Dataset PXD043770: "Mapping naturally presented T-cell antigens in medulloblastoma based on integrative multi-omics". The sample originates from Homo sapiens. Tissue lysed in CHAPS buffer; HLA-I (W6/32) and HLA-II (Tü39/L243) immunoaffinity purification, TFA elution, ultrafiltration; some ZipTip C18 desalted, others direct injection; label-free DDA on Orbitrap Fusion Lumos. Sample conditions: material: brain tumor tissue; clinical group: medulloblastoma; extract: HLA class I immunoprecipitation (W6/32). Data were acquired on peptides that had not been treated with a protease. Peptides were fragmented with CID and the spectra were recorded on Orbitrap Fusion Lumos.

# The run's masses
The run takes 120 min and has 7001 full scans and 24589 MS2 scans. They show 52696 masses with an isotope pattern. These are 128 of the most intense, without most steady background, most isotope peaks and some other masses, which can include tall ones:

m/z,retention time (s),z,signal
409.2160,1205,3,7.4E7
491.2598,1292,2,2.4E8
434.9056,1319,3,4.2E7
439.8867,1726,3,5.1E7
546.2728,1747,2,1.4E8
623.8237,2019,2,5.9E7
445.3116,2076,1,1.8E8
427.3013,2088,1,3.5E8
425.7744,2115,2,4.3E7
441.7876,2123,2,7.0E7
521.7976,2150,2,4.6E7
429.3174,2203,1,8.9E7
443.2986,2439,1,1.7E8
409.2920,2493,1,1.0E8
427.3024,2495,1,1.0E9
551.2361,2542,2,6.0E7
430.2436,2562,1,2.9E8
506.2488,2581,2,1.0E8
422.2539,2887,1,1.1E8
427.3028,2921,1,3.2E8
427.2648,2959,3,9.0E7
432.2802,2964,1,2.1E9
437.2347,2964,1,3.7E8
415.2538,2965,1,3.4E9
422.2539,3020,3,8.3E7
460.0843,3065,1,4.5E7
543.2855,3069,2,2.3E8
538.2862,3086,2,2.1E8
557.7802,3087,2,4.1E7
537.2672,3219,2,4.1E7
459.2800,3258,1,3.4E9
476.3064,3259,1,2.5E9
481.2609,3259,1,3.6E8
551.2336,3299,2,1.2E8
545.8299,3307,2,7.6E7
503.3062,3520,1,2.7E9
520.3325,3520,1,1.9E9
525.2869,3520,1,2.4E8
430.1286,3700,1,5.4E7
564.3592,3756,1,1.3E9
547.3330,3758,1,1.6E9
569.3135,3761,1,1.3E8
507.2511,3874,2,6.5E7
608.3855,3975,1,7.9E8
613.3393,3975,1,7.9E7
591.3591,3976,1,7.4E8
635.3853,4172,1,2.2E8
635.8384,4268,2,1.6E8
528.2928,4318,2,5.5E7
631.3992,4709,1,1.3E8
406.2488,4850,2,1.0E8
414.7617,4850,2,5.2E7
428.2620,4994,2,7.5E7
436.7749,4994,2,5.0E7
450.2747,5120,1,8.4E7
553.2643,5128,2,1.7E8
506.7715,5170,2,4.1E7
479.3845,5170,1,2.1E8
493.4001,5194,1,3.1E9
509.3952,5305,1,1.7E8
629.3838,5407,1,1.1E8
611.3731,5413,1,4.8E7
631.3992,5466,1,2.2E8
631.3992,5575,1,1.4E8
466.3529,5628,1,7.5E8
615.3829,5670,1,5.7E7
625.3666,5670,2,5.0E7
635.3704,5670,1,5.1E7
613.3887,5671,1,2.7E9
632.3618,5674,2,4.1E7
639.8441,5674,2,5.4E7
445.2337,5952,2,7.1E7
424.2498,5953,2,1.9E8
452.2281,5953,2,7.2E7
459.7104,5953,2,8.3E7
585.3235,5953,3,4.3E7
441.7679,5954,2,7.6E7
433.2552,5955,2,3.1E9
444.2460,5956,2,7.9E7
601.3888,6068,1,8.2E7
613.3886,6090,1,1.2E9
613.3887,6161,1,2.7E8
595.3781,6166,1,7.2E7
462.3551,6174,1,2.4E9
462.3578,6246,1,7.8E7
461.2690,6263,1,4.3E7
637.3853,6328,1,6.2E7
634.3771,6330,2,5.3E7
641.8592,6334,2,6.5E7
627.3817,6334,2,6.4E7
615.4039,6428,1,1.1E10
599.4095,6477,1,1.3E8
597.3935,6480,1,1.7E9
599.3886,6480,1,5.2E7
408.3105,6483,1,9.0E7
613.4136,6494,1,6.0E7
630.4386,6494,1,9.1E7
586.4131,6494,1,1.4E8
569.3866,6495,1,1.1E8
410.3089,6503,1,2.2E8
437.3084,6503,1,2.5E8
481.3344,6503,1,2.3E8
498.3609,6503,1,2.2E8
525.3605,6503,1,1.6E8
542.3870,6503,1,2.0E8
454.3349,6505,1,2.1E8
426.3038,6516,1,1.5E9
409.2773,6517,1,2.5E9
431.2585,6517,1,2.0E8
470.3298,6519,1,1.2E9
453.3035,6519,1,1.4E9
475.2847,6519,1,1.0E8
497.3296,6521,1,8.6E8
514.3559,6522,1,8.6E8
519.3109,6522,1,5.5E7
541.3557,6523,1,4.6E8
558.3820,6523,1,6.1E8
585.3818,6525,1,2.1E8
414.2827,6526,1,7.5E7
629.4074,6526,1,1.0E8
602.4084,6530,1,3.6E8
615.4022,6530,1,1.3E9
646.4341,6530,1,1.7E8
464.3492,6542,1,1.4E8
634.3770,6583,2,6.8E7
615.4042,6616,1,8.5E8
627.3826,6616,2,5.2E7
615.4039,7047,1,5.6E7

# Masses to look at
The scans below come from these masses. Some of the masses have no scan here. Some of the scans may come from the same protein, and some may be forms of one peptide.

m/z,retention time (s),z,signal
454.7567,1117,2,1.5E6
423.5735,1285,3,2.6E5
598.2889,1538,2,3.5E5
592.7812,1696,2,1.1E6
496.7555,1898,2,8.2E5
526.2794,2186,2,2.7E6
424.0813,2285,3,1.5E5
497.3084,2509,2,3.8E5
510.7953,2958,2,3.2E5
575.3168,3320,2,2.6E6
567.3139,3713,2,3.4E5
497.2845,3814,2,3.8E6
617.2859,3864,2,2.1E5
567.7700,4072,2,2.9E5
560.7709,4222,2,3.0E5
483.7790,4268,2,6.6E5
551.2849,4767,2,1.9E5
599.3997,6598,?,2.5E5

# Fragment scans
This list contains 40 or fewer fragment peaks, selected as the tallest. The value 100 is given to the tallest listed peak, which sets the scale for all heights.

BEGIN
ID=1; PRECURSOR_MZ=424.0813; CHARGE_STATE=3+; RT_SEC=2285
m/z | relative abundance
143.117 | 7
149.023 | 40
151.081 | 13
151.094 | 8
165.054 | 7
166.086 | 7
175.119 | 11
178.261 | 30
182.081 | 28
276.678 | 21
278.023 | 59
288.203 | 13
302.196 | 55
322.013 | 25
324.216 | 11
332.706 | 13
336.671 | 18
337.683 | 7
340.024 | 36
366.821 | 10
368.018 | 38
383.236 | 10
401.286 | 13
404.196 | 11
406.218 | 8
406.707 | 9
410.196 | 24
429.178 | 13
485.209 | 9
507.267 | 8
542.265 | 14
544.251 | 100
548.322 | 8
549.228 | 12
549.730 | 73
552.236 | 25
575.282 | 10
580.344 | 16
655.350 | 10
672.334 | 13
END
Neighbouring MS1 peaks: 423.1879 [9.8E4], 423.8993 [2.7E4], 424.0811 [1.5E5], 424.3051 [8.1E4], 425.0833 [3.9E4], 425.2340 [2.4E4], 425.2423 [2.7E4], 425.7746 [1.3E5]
Annotated peaks: none
Sequence: no reliable match

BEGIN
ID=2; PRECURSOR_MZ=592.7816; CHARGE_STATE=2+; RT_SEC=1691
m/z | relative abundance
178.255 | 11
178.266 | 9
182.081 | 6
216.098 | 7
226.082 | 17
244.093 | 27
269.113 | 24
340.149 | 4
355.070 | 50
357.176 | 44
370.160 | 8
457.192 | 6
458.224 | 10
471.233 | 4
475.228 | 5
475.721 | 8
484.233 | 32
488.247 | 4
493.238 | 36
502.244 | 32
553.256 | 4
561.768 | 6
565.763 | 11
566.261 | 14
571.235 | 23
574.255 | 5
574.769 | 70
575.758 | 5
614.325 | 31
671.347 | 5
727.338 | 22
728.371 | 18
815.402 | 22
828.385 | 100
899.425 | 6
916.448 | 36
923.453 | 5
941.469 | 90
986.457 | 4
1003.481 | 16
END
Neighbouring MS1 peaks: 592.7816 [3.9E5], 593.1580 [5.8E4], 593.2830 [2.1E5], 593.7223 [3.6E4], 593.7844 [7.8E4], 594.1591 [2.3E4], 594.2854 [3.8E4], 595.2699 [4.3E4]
Annotated peaks: y1 +Y = 182.081 | y2 +S = 269.113 | y3 +T = 370.160 | y4 +S = 457.192 | y6 +GG = 571.235 | y7 +R = 727.338 | y8 +T = 828.385 | y9 +I = 941.469 | y9^2 = 471.233 | b2 +NE = 244.093 | b3 +I = 357.176 | b4 +T = 458.224 | b5 +R = 614.325 | b6 +G = 671.347 | b7 +G = 728.371 | b8 +S = 815.402 | b9 +T = 916.448 | b10 +S = 1003.481 | b10^2 = 502.244 | y9-H2O = 923.453 | b2-H2O = 226.082 | b3-NH3 = 340.149 | b9-NH3 = 899.425 | b10-NH3 = 986.457 | b10-H2O^2 = 493.238 | a2 = 216.098
Sequence: NEITRGGSTSY
ID confidence: confident
Protein: Fibrinogen alpha chain (FGA, P02671)

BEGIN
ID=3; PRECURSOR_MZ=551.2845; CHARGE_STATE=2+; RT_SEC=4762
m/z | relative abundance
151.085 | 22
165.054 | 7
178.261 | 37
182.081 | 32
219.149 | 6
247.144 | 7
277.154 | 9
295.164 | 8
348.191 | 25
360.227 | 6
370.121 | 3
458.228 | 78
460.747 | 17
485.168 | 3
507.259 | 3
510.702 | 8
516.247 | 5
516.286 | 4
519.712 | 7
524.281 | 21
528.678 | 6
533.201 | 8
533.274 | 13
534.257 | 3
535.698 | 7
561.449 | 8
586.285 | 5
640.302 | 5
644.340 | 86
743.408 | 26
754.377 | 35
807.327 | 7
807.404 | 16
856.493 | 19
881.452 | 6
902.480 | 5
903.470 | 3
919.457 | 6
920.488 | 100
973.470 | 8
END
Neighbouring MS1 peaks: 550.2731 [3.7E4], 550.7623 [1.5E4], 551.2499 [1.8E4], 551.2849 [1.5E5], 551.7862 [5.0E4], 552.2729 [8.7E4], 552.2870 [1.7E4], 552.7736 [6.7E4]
Annotated peaks: y1 +Y = 182.081 | y2 +L = 295.164 | y3 +Y = 458.228 | y4 +Q = 586.285 | y6 +PA = 754.377 | b3 +FLS = 348.191 | b5 +PA = 516.286 | b6 +Q = 644.340 | b7 +Y = 807.404 | b8 +L = 920.488 | y2-H2O = 277.154 | y5-NH3 = 640.302 | b8-H2O = 902.480
Sequence: FLSPAQYLY
ID confidence: confident
Protein: Nuclear protein MDM1 (MDM1, Q8TC05)

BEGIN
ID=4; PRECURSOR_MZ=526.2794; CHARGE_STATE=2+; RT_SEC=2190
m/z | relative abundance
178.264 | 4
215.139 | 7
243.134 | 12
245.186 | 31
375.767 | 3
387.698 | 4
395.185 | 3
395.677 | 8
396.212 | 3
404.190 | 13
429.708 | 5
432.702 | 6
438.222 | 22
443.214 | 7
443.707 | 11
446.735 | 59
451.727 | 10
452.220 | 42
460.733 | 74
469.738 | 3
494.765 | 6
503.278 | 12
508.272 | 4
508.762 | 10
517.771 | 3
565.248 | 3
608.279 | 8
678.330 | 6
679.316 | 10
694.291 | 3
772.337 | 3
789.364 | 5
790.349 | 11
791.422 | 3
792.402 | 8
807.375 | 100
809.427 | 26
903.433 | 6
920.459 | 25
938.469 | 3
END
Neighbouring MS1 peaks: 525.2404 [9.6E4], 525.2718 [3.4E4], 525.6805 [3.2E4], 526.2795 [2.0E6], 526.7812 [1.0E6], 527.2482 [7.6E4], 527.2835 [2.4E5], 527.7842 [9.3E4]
Annotated peaks: y2 +LL = 245.186 | y7 = 809.427 | y8 +E = 938.469 | y8^2 = 469.738 | b2 +LE = 243.134 | b5 +NNH = 608.279 | b6 +A = 679.316 | b7 +Q = 807.375 | b7^2 = 404.190 | b8 +L = 920.459 | b8^2 = 460.733 | y7-NH3 = 792.402 | b7-H2O = 789.364 | b7-NH3 = 790.349 | b7-H2O^2 = 395.185 | b7-NH3^2 = 395.677 | b8-NH3 = 903.433 | b8-H2O^2 = 451.727 | b8-NH3^2 = 452.220 | a2 = 215.139 | p-NH3^2 = 517.771
Sequence: LENNHAQLL
ID confidence: confident
Protein: Caveolae-associated protein 2 (CAVIN2, O95810)

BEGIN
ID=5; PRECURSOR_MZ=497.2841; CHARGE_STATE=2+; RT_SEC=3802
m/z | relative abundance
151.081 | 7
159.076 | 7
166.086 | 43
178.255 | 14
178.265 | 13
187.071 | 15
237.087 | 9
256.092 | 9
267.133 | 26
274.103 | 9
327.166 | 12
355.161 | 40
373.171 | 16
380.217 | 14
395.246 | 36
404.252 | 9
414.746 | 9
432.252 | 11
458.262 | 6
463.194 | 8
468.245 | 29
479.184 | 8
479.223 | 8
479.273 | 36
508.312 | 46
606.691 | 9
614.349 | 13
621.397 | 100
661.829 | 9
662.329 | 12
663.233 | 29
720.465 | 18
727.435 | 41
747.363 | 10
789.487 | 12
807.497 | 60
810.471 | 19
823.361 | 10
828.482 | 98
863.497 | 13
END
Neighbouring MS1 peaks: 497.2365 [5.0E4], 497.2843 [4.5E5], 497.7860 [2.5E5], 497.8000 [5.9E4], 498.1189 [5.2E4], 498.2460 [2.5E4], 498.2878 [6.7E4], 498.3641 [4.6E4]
Annotated peaks: y1 +F = 166.086 | y2 +T = 267.133 | y3 +L = 380.217 | y4 +K = 508.312 | y5 +L = 621.397 | y6 +V = 720.465 | y7 +S = 807.497 | y7^2 = 404.252 | b2 +GE = 187.071 | b3 +S = 274.103 | b4 +V = 373.171 | b6 +LK = 614.349 | b7 +L = 727.435 | b8 +T = 828.482 | b8^2 = 414.746 | y7-H2O = 789.487 | y7-H2O^2 = 395.246 | b3-H2O = 256.092 | b4-H2O = 355.161 | b5-H2O = 468.245 | b8-H2O = 810.471 | a2 = 159.076
Sequence: GESVLKLTF
ID confidence: confident
Protein: HMG box-containing protein 1 (HBP1, O60381)

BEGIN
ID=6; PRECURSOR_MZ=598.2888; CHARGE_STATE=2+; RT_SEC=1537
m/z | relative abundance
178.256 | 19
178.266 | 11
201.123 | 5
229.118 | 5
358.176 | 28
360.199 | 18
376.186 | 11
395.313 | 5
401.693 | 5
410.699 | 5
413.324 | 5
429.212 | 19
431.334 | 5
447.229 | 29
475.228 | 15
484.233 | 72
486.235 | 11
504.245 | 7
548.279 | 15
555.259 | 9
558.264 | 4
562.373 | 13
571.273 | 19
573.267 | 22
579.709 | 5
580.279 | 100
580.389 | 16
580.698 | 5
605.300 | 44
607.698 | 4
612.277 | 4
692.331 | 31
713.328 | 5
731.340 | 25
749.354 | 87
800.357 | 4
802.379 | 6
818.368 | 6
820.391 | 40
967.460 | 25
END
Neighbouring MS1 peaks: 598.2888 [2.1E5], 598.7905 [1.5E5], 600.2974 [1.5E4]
Annotated peaks: y3 +GQR = 360.199 | y5 +TS = 548.279 | y6 +G = 605.300 | y7 +S = 692.331 | y9 +AG = 820.391 | y9^2 = 410.699 | y10 +F = 967.460 | y10^2 = 484.233 | b2 +EV = 229.118 | b3 +F = 376.186 | b5 +AG = 504.245 | b8 +SGT = 749.354 | y9-H2O = 802.379 | y9-H2O^2 = 401.693 | y10-H2O^2 = 475.228 | b3-H2O = 358.176 | b4-H2O = 429.212 | b5-H2O = 486.235 | b6-H2O = 573.267 | b8-H2O = 731.340 | b9-H2O = 818.368 | a2 = 201.123
Sequence: EVFAGSGTSGQR
ID confidence: confident
Protein: Procollagen C-endopeptidase enhancer 1 (PCOLCE, Q15113)

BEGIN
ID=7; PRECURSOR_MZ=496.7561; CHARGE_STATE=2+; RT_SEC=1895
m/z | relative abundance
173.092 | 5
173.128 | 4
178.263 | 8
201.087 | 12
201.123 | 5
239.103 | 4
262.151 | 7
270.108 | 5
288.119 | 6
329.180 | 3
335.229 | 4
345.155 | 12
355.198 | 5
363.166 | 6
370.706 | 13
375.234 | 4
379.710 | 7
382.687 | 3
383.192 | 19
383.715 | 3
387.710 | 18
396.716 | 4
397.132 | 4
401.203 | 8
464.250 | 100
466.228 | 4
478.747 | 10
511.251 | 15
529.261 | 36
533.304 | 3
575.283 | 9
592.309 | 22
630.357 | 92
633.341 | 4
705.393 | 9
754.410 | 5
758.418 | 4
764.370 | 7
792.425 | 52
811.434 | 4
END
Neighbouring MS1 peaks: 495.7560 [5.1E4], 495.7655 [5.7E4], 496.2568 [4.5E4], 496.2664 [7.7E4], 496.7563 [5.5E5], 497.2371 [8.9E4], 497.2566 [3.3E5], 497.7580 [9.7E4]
Annotated peaks: y2 +GY = 239.103 | y4 +PK = 464.250 | y5 +Q = 592.309 | y6 +L = 705.393 | y7 +S = 792.425 | y7^2 = 396.716 | b2 +AE = 201.087 | b3 +S = 288.119 | b4 +L = 401.203 | b5 +Q = 529.261 | b7 +PK = 754.410 | b8 +G = 811.434 | y5-NH3 = 575.283 | y7-H2O^2 = 387.710 | b3-H2O = 270.108 | b4-H2O = 383.192 | b5-H2O = 511.251 | a2 = 173.092 | SL-CO internal = 173.128 | SL internal = 201.123 | SLQ internal = 329.180
Sequence: AESLQPKGY
ID confidence: confident
Protein: Helicase SRCAP (SRCAP, Q6ZRS2)

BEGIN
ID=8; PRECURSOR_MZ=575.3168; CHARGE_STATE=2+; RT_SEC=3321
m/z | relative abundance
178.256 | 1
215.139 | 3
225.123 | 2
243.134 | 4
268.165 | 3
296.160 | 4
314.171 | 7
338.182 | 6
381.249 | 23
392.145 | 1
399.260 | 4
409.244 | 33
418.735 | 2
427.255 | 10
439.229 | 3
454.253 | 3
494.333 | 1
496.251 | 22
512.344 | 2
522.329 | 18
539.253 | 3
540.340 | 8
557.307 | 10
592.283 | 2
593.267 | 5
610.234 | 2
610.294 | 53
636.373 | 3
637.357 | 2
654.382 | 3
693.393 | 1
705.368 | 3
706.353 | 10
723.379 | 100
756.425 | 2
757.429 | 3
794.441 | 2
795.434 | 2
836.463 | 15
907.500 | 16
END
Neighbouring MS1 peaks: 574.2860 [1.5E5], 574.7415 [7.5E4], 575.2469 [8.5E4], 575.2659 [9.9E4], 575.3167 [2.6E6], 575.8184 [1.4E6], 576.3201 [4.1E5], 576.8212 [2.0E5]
Annotated peaks: y2 +YR = 338.182 | y3 +T = 439.229 | y4 +G = 496.251 | y5 +N = 610.294 | y6 +L = 723.379 | y7 +I = 836.463 | y7^2 = 418.735 | y8 +A = 907.500 | y8^2 = 454.253 | b2 +EL = 243.134 | b3 +A = 314.171 | b4 +I = 427.255 | b5 +L = 540.340 | b6 +N = 654.382 | y5-H2O = 592.283 | y5-NH3 = 593.267 | y6-H2O = 705.368 | y6-NH3 = 706.353 | b2-H2O = 225.123 | b3-H2O = 296.160 | b4-H2O = 409.244 | b5-H2O = 522.329 | b6-H2O = 636.373 | b6-NH3 = 637.357 | b7-H2O = 693.393 | b8-H2O = 794.441 | a2 = 215.139 | a4 = 399.260 | a5 = 512.344
Sequence: ELAILNGTYR
ID confidence: confident
Protein: KH domain-containing RNA-binding protein QKI (QKI, Q96PU8)

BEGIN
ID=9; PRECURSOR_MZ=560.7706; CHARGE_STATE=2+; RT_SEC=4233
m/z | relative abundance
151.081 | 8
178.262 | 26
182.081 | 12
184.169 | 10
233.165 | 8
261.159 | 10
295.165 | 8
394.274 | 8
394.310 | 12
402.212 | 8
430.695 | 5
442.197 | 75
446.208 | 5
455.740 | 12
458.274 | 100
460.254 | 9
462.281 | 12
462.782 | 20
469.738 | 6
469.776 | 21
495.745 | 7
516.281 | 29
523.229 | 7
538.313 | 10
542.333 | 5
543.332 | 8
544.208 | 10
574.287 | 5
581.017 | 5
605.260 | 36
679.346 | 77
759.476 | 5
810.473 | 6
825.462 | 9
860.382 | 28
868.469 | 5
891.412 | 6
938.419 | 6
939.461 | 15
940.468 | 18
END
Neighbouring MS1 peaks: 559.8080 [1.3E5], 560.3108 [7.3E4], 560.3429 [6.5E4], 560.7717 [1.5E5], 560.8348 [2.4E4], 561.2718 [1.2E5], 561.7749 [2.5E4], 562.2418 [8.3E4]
Annotated peaks: y1 +Y = 182.081 | y3 +PY = 442.197 | y4 +Y = 605.260 | y7 +PSA = 860.382 | b2 +FI = 261.159 | b5 +PSA = 516.281 | b6 +Y = 679.346 | b8 +PY = 939.461 | a2 = 233.165 | b8 iso1 = 940.468
Sequence: FIPSAYPYY
ID confidence: confident
Protein: Dolichyl-diphosphooligosaccharide--protein glycosyltransferase 48 kDa subunit (DDOST, P39656)

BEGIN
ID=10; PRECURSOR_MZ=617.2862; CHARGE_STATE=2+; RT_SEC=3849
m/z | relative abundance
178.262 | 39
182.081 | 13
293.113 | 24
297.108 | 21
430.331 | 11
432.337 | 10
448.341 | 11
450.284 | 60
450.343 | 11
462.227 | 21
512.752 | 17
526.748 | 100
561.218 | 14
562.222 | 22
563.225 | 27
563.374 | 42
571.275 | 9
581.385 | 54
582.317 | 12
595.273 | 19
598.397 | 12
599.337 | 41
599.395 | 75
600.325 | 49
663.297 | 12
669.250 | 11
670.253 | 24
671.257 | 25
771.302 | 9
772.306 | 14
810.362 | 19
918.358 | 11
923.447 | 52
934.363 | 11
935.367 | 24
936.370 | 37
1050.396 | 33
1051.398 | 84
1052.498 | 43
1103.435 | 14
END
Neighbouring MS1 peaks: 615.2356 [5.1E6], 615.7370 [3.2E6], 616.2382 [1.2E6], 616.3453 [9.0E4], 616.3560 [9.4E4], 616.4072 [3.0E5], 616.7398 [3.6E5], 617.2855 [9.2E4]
Annotated peaks: y1 +Y = 182.081 | y4 +FLE = 571.275 | b5 = 663.297 | b6 +F = 810.362 | b7 +L = 923.447 | b7^2 = 462.227 | b8 +E = 1052.498 | b8^2 = 526.748 | y2-H2O = 293.113
Sequence: RMVEM(ox)FLEY
ID confidence: leaning
Could also be: RM(ox)VEMFLEY - doubtful
The fragments leave the site open.
Protein: Kinetochore protein Spc25 (SPC25, Q9HBM1)

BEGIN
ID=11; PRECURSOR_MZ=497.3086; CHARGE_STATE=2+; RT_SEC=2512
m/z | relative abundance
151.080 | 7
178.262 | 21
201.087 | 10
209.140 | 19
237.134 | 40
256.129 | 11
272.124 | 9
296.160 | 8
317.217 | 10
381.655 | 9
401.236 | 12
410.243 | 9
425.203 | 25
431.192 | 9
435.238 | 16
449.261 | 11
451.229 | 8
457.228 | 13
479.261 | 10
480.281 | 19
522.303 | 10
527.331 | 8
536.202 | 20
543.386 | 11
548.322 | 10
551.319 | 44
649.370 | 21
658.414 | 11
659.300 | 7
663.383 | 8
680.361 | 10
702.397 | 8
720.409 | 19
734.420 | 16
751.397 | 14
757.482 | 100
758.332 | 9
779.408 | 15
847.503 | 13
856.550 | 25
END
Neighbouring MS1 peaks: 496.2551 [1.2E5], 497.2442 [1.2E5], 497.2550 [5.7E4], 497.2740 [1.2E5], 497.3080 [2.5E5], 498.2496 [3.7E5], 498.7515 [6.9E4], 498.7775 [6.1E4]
Annotated peaks: y5 = 543.386 | y6 +D = 658.414 | y7 +V = 757.482 | y8 +V = 856.550 | b2 +HV = 237.134 | b4 +VD = 451.229 | b6 +IV = 663.383 | b7 +A = 734.420 | b8 +L = 847.503 | a2 = 209.140
Sequence: HVVDIVALK
ID confidence: confident
Protein: U2 small nuclear ribonucleoprotein B'' (SNRPB2, P08579)
Further peaks fit a co-eluting peptide: EIAEAYLGK/2 at m/z 497.27, with y3 = 317.217 | y4 = 480.281 | y5 = 551.319 | y6 = 680.361 | y7 = 751.397

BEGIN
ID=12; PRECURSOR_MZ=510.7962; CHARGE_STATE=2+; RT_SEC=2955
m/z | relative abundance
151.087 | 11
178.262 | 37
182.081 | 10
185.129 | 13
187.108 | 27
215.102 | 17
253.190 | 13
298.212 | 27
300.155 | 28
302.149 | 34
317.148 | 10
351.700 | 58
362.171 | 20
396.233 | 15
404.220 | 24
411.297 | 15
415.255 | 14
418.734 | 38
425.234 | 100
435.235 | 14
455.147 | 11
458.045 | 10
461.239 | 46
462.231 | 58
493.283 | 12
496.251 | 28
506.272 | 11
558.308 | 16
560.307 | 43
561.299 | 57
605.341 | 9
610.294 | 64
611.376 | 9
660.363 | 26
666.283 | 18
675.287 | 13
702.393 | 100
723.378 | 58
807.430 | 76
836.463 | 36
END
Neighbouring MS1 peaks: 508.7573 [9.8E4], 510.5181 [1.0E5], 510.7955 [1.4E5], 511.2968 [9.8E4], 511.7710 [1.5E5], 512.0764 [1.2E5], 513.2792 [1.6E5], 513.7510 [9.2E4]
Compared with scan 8, the neutral mass is about 129.04 Da lighter. The peaks in common include that scan's y4, y5, y6, y7 and y7^2. Shifted by that mass: that scan's b3 to 185.129 (b2 here), b4 to 298.212 (b3 here), b5 to 411.297 (b4 here).
Annotated peaks: y4 = 496.251 | y5 +N = 610.294 | y6 +L = 723.378 | y7 +I = 836.463 | y7^2 = 418.734 | b2 +LA = 185.129 | b3 +I = 298.212 | b4 +L = 411.297
Sequence: LAILNGTYR
ID confidence: confident
Protein: KH domain-containing RNA-binding protein QKI (QKI, Q96PU8)

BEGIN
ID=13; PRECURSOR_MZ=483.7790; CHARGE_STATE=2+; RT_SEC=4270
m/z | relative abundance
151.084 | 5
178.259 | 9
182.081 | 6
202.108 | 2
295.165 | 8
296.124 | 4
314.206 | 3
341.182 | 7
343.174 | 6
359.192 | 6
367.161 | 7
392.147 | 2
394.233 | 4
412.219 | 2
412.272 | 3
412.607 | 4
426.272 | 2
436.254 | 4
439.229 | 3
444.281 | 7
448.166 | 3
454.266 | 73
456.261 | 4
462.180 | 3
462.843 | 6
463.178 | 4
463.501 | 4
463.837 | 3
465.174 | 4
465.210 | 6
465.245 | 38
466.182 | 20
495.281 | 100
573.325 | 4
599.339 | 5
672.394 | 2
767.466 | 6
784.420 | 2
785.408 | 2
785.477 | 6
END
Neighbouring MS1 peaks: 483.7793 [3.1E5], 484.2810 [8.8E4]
Annotated peaks: y1 +Y = 182.081 | y2 +L = 295.165 | y3 +V = 394.233 | y4 +T = 495.281 | b4 = 359.192 | b6 +IT = 573.325 | b7 +V = 672.394 | b8 +L = 785.477 | b4-H2O = 341.182 | b5-H2O = 454.266 | b8-H2O = 767.466 | ITV internal = 314.206
Sequence: SVTAITVLY
ID confidence: confident
Protein: Heme A synthase COX15 (COX15, Q7KZN9)

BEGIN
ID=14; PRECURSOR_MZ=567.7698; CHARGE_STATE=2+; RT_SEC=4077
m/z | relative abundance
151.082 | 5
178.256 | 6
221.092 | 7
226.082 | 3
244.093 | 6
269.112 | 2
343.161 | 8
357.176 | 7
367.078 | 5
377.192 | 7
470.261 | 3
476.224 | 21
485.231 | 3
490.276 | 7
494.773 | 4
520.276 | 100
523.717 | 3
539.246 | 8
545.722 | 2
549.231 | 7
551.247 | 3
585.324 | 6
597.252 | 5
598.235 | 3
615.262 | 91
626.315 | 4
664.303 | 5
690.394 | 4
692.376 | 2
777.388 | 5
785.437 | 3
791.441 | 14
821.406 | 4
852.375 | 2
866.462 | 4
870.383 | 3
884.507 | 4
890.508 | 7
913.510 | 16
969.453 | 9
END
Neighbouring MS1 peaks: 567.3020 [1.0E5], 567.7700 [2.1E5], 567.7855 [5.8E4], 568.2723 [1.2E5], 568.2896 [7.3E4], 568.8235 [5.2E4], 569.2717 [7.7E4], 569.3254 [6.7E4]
Annotated peaks: y5 = 520.276 | b5 = 615.262 | b8 +PAS = 870.383 | b9 +V = 969.453 | b5-H2O = 597.252 | b5-NH3 = 598.235 | b8-H2O = 852.375 | EN-H2O internal = 226.082 | EN internal = 244.093 | NEI internal = 357.176
Sequence: EENEIPASVF
ID confidence: fairly confident
Could also be: SPTAEEPTGVF - doubtful
More than one peptide fits the precursor and some of the fragments.
Protein: Caveolae-associated protein 2 (CAVIN2, O95810)

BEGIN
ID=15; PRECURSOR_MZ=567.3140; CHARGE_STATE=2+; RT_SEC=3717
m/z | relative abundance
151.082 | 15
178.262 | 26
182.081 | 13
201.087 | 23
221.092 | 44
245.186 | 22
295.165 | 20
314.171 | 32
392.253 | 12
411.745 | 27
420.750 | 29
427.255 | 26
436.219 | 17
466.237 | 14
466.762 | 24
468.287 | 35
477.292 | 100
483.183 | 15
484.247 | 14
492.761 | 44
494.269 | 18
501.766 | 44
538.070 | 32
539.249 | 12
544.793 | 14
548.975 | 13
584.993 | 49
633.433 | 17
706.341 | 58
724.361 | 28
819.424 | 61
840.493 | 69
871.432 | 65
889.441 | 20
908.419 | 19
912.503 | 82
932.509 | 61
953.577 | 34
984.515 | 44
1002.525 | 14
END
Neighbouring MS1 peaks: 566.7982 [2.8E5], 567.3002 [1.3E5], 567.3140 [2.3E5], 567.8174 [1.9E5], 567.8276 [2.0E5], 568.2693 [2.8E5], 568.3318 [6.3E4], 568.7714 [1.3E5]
Annotated peaks: y2 +LL = 245.186 | y3 +F = 392.253 | y5 +KI = 633.433 | b7 = 889.441 | b8 +L = 1002.525 | b8^2 = 501.766 | b4-H2O = 483.183 | b6-H2O = 724.361 | b7-H2O = 871.432 | b7-H2O^2 = 436.219 | b8-H2O = 984.515 | b8-H2O^2 = 492.761
Sequence: EENQKIFLL
ID confidence: confident
Protein: Tubby-related protein 3 (TULP3, O75386)

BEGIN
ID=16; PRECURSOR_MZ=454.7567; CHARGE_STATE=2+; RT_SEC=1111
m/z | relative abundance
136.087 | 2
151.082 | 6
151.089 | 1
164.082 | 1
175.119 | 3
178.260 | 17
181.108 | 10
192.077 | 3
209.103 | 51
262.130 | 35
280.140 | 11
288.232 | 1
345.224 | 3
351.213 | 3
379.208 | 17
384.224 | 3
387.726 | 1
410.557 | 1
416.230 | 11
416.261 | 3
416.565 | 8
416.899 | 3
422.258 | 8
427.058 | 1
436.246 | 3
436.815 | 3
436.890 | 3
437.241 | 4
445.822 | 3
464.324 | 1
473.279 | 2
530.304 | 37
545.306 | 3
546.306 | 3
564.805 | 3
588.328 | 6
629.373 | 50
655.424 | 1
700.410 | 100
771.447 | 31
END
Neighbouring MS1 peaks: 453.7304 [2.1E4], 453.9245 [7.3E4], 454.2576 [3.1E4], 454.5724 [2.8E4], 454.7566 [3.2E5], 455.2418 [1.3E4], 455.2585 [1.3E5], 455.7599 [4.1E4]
Annotated peaks: y1 +R = 175.119 | y3 +LG = 345.224 | y4 +Q = 473.279 | y5 +G = 530.304 | y6 +V = 629.373 | y7 +A = 700.410 | y8 +A = 771.447 | b2 +HA = 209.103 | b3 +A = 280.140 | b4 +V = 379.208 | b3-H2O = 262.130 | a2 = 181.108 | a4 = 351.213
Sequence: HAAVGQLGR
ID confidence: confident
Protein: Protein PML (PML, P29590)

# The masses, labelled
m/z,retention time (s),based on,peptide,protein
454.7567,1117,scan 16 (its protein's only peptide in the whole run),HAAVGQLGR,PML (rests on one peptide)
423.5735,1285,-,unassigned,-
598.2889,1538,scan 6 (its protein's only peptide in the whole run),EVFAGSGTSGQR,PCOLCE (rests on one peptide)
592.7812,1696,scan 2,NEITRGGSTSY,FGA
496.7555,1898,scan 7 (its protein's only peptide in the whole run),AESLQPKGY,SRCAP (rests on one peptide)
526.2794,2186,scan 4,LENNHAQLL,CAVIN2
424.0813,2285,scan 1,unassigned,-
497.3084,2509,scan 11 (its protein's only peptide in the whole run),HVVDIVALK,SNRPB2 (rests on one peptide)
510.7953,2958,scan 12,LAILNGTYR,QKI
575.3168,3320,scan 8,ELAILNGTYR,QKI
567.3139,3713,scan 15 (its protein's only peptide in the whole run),EENQKIFLL,TULP3 (rests on one peptide)
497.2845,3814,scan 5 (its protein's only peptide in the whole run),GESVLKLTF,HBP1 (rests on one peptide)
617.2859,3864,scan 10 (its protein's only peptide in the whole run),RMVEM(ox)FLEY (site uncertain),SPC25 (rests on one peptide)
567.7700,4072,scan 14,EENEIPASVF,CAVIN2
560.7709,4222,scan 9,FIPSAYPYY,DDOST
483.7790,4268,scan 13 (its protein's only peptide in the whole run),SVTAITVLY,COX15 (rests on one peptide)
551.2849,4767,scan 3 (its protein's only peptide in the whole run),FLSPAQYLY,MDM1 (rests on one peptide)
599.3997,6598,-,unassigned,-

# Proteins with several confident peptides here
- Scans 4 and 14: 2 peptides of Caveolae-associated protein 2 (CAVIN2, O95810). These scans cover residues 142-150 and 162-171 of its 425 residues.
- Scans 8 and 12: 2 peptides of KH domain-containing RNA-binding protein QKI (QKI, Q96PU8). These scans cover residues 196-205 of its 341 residues.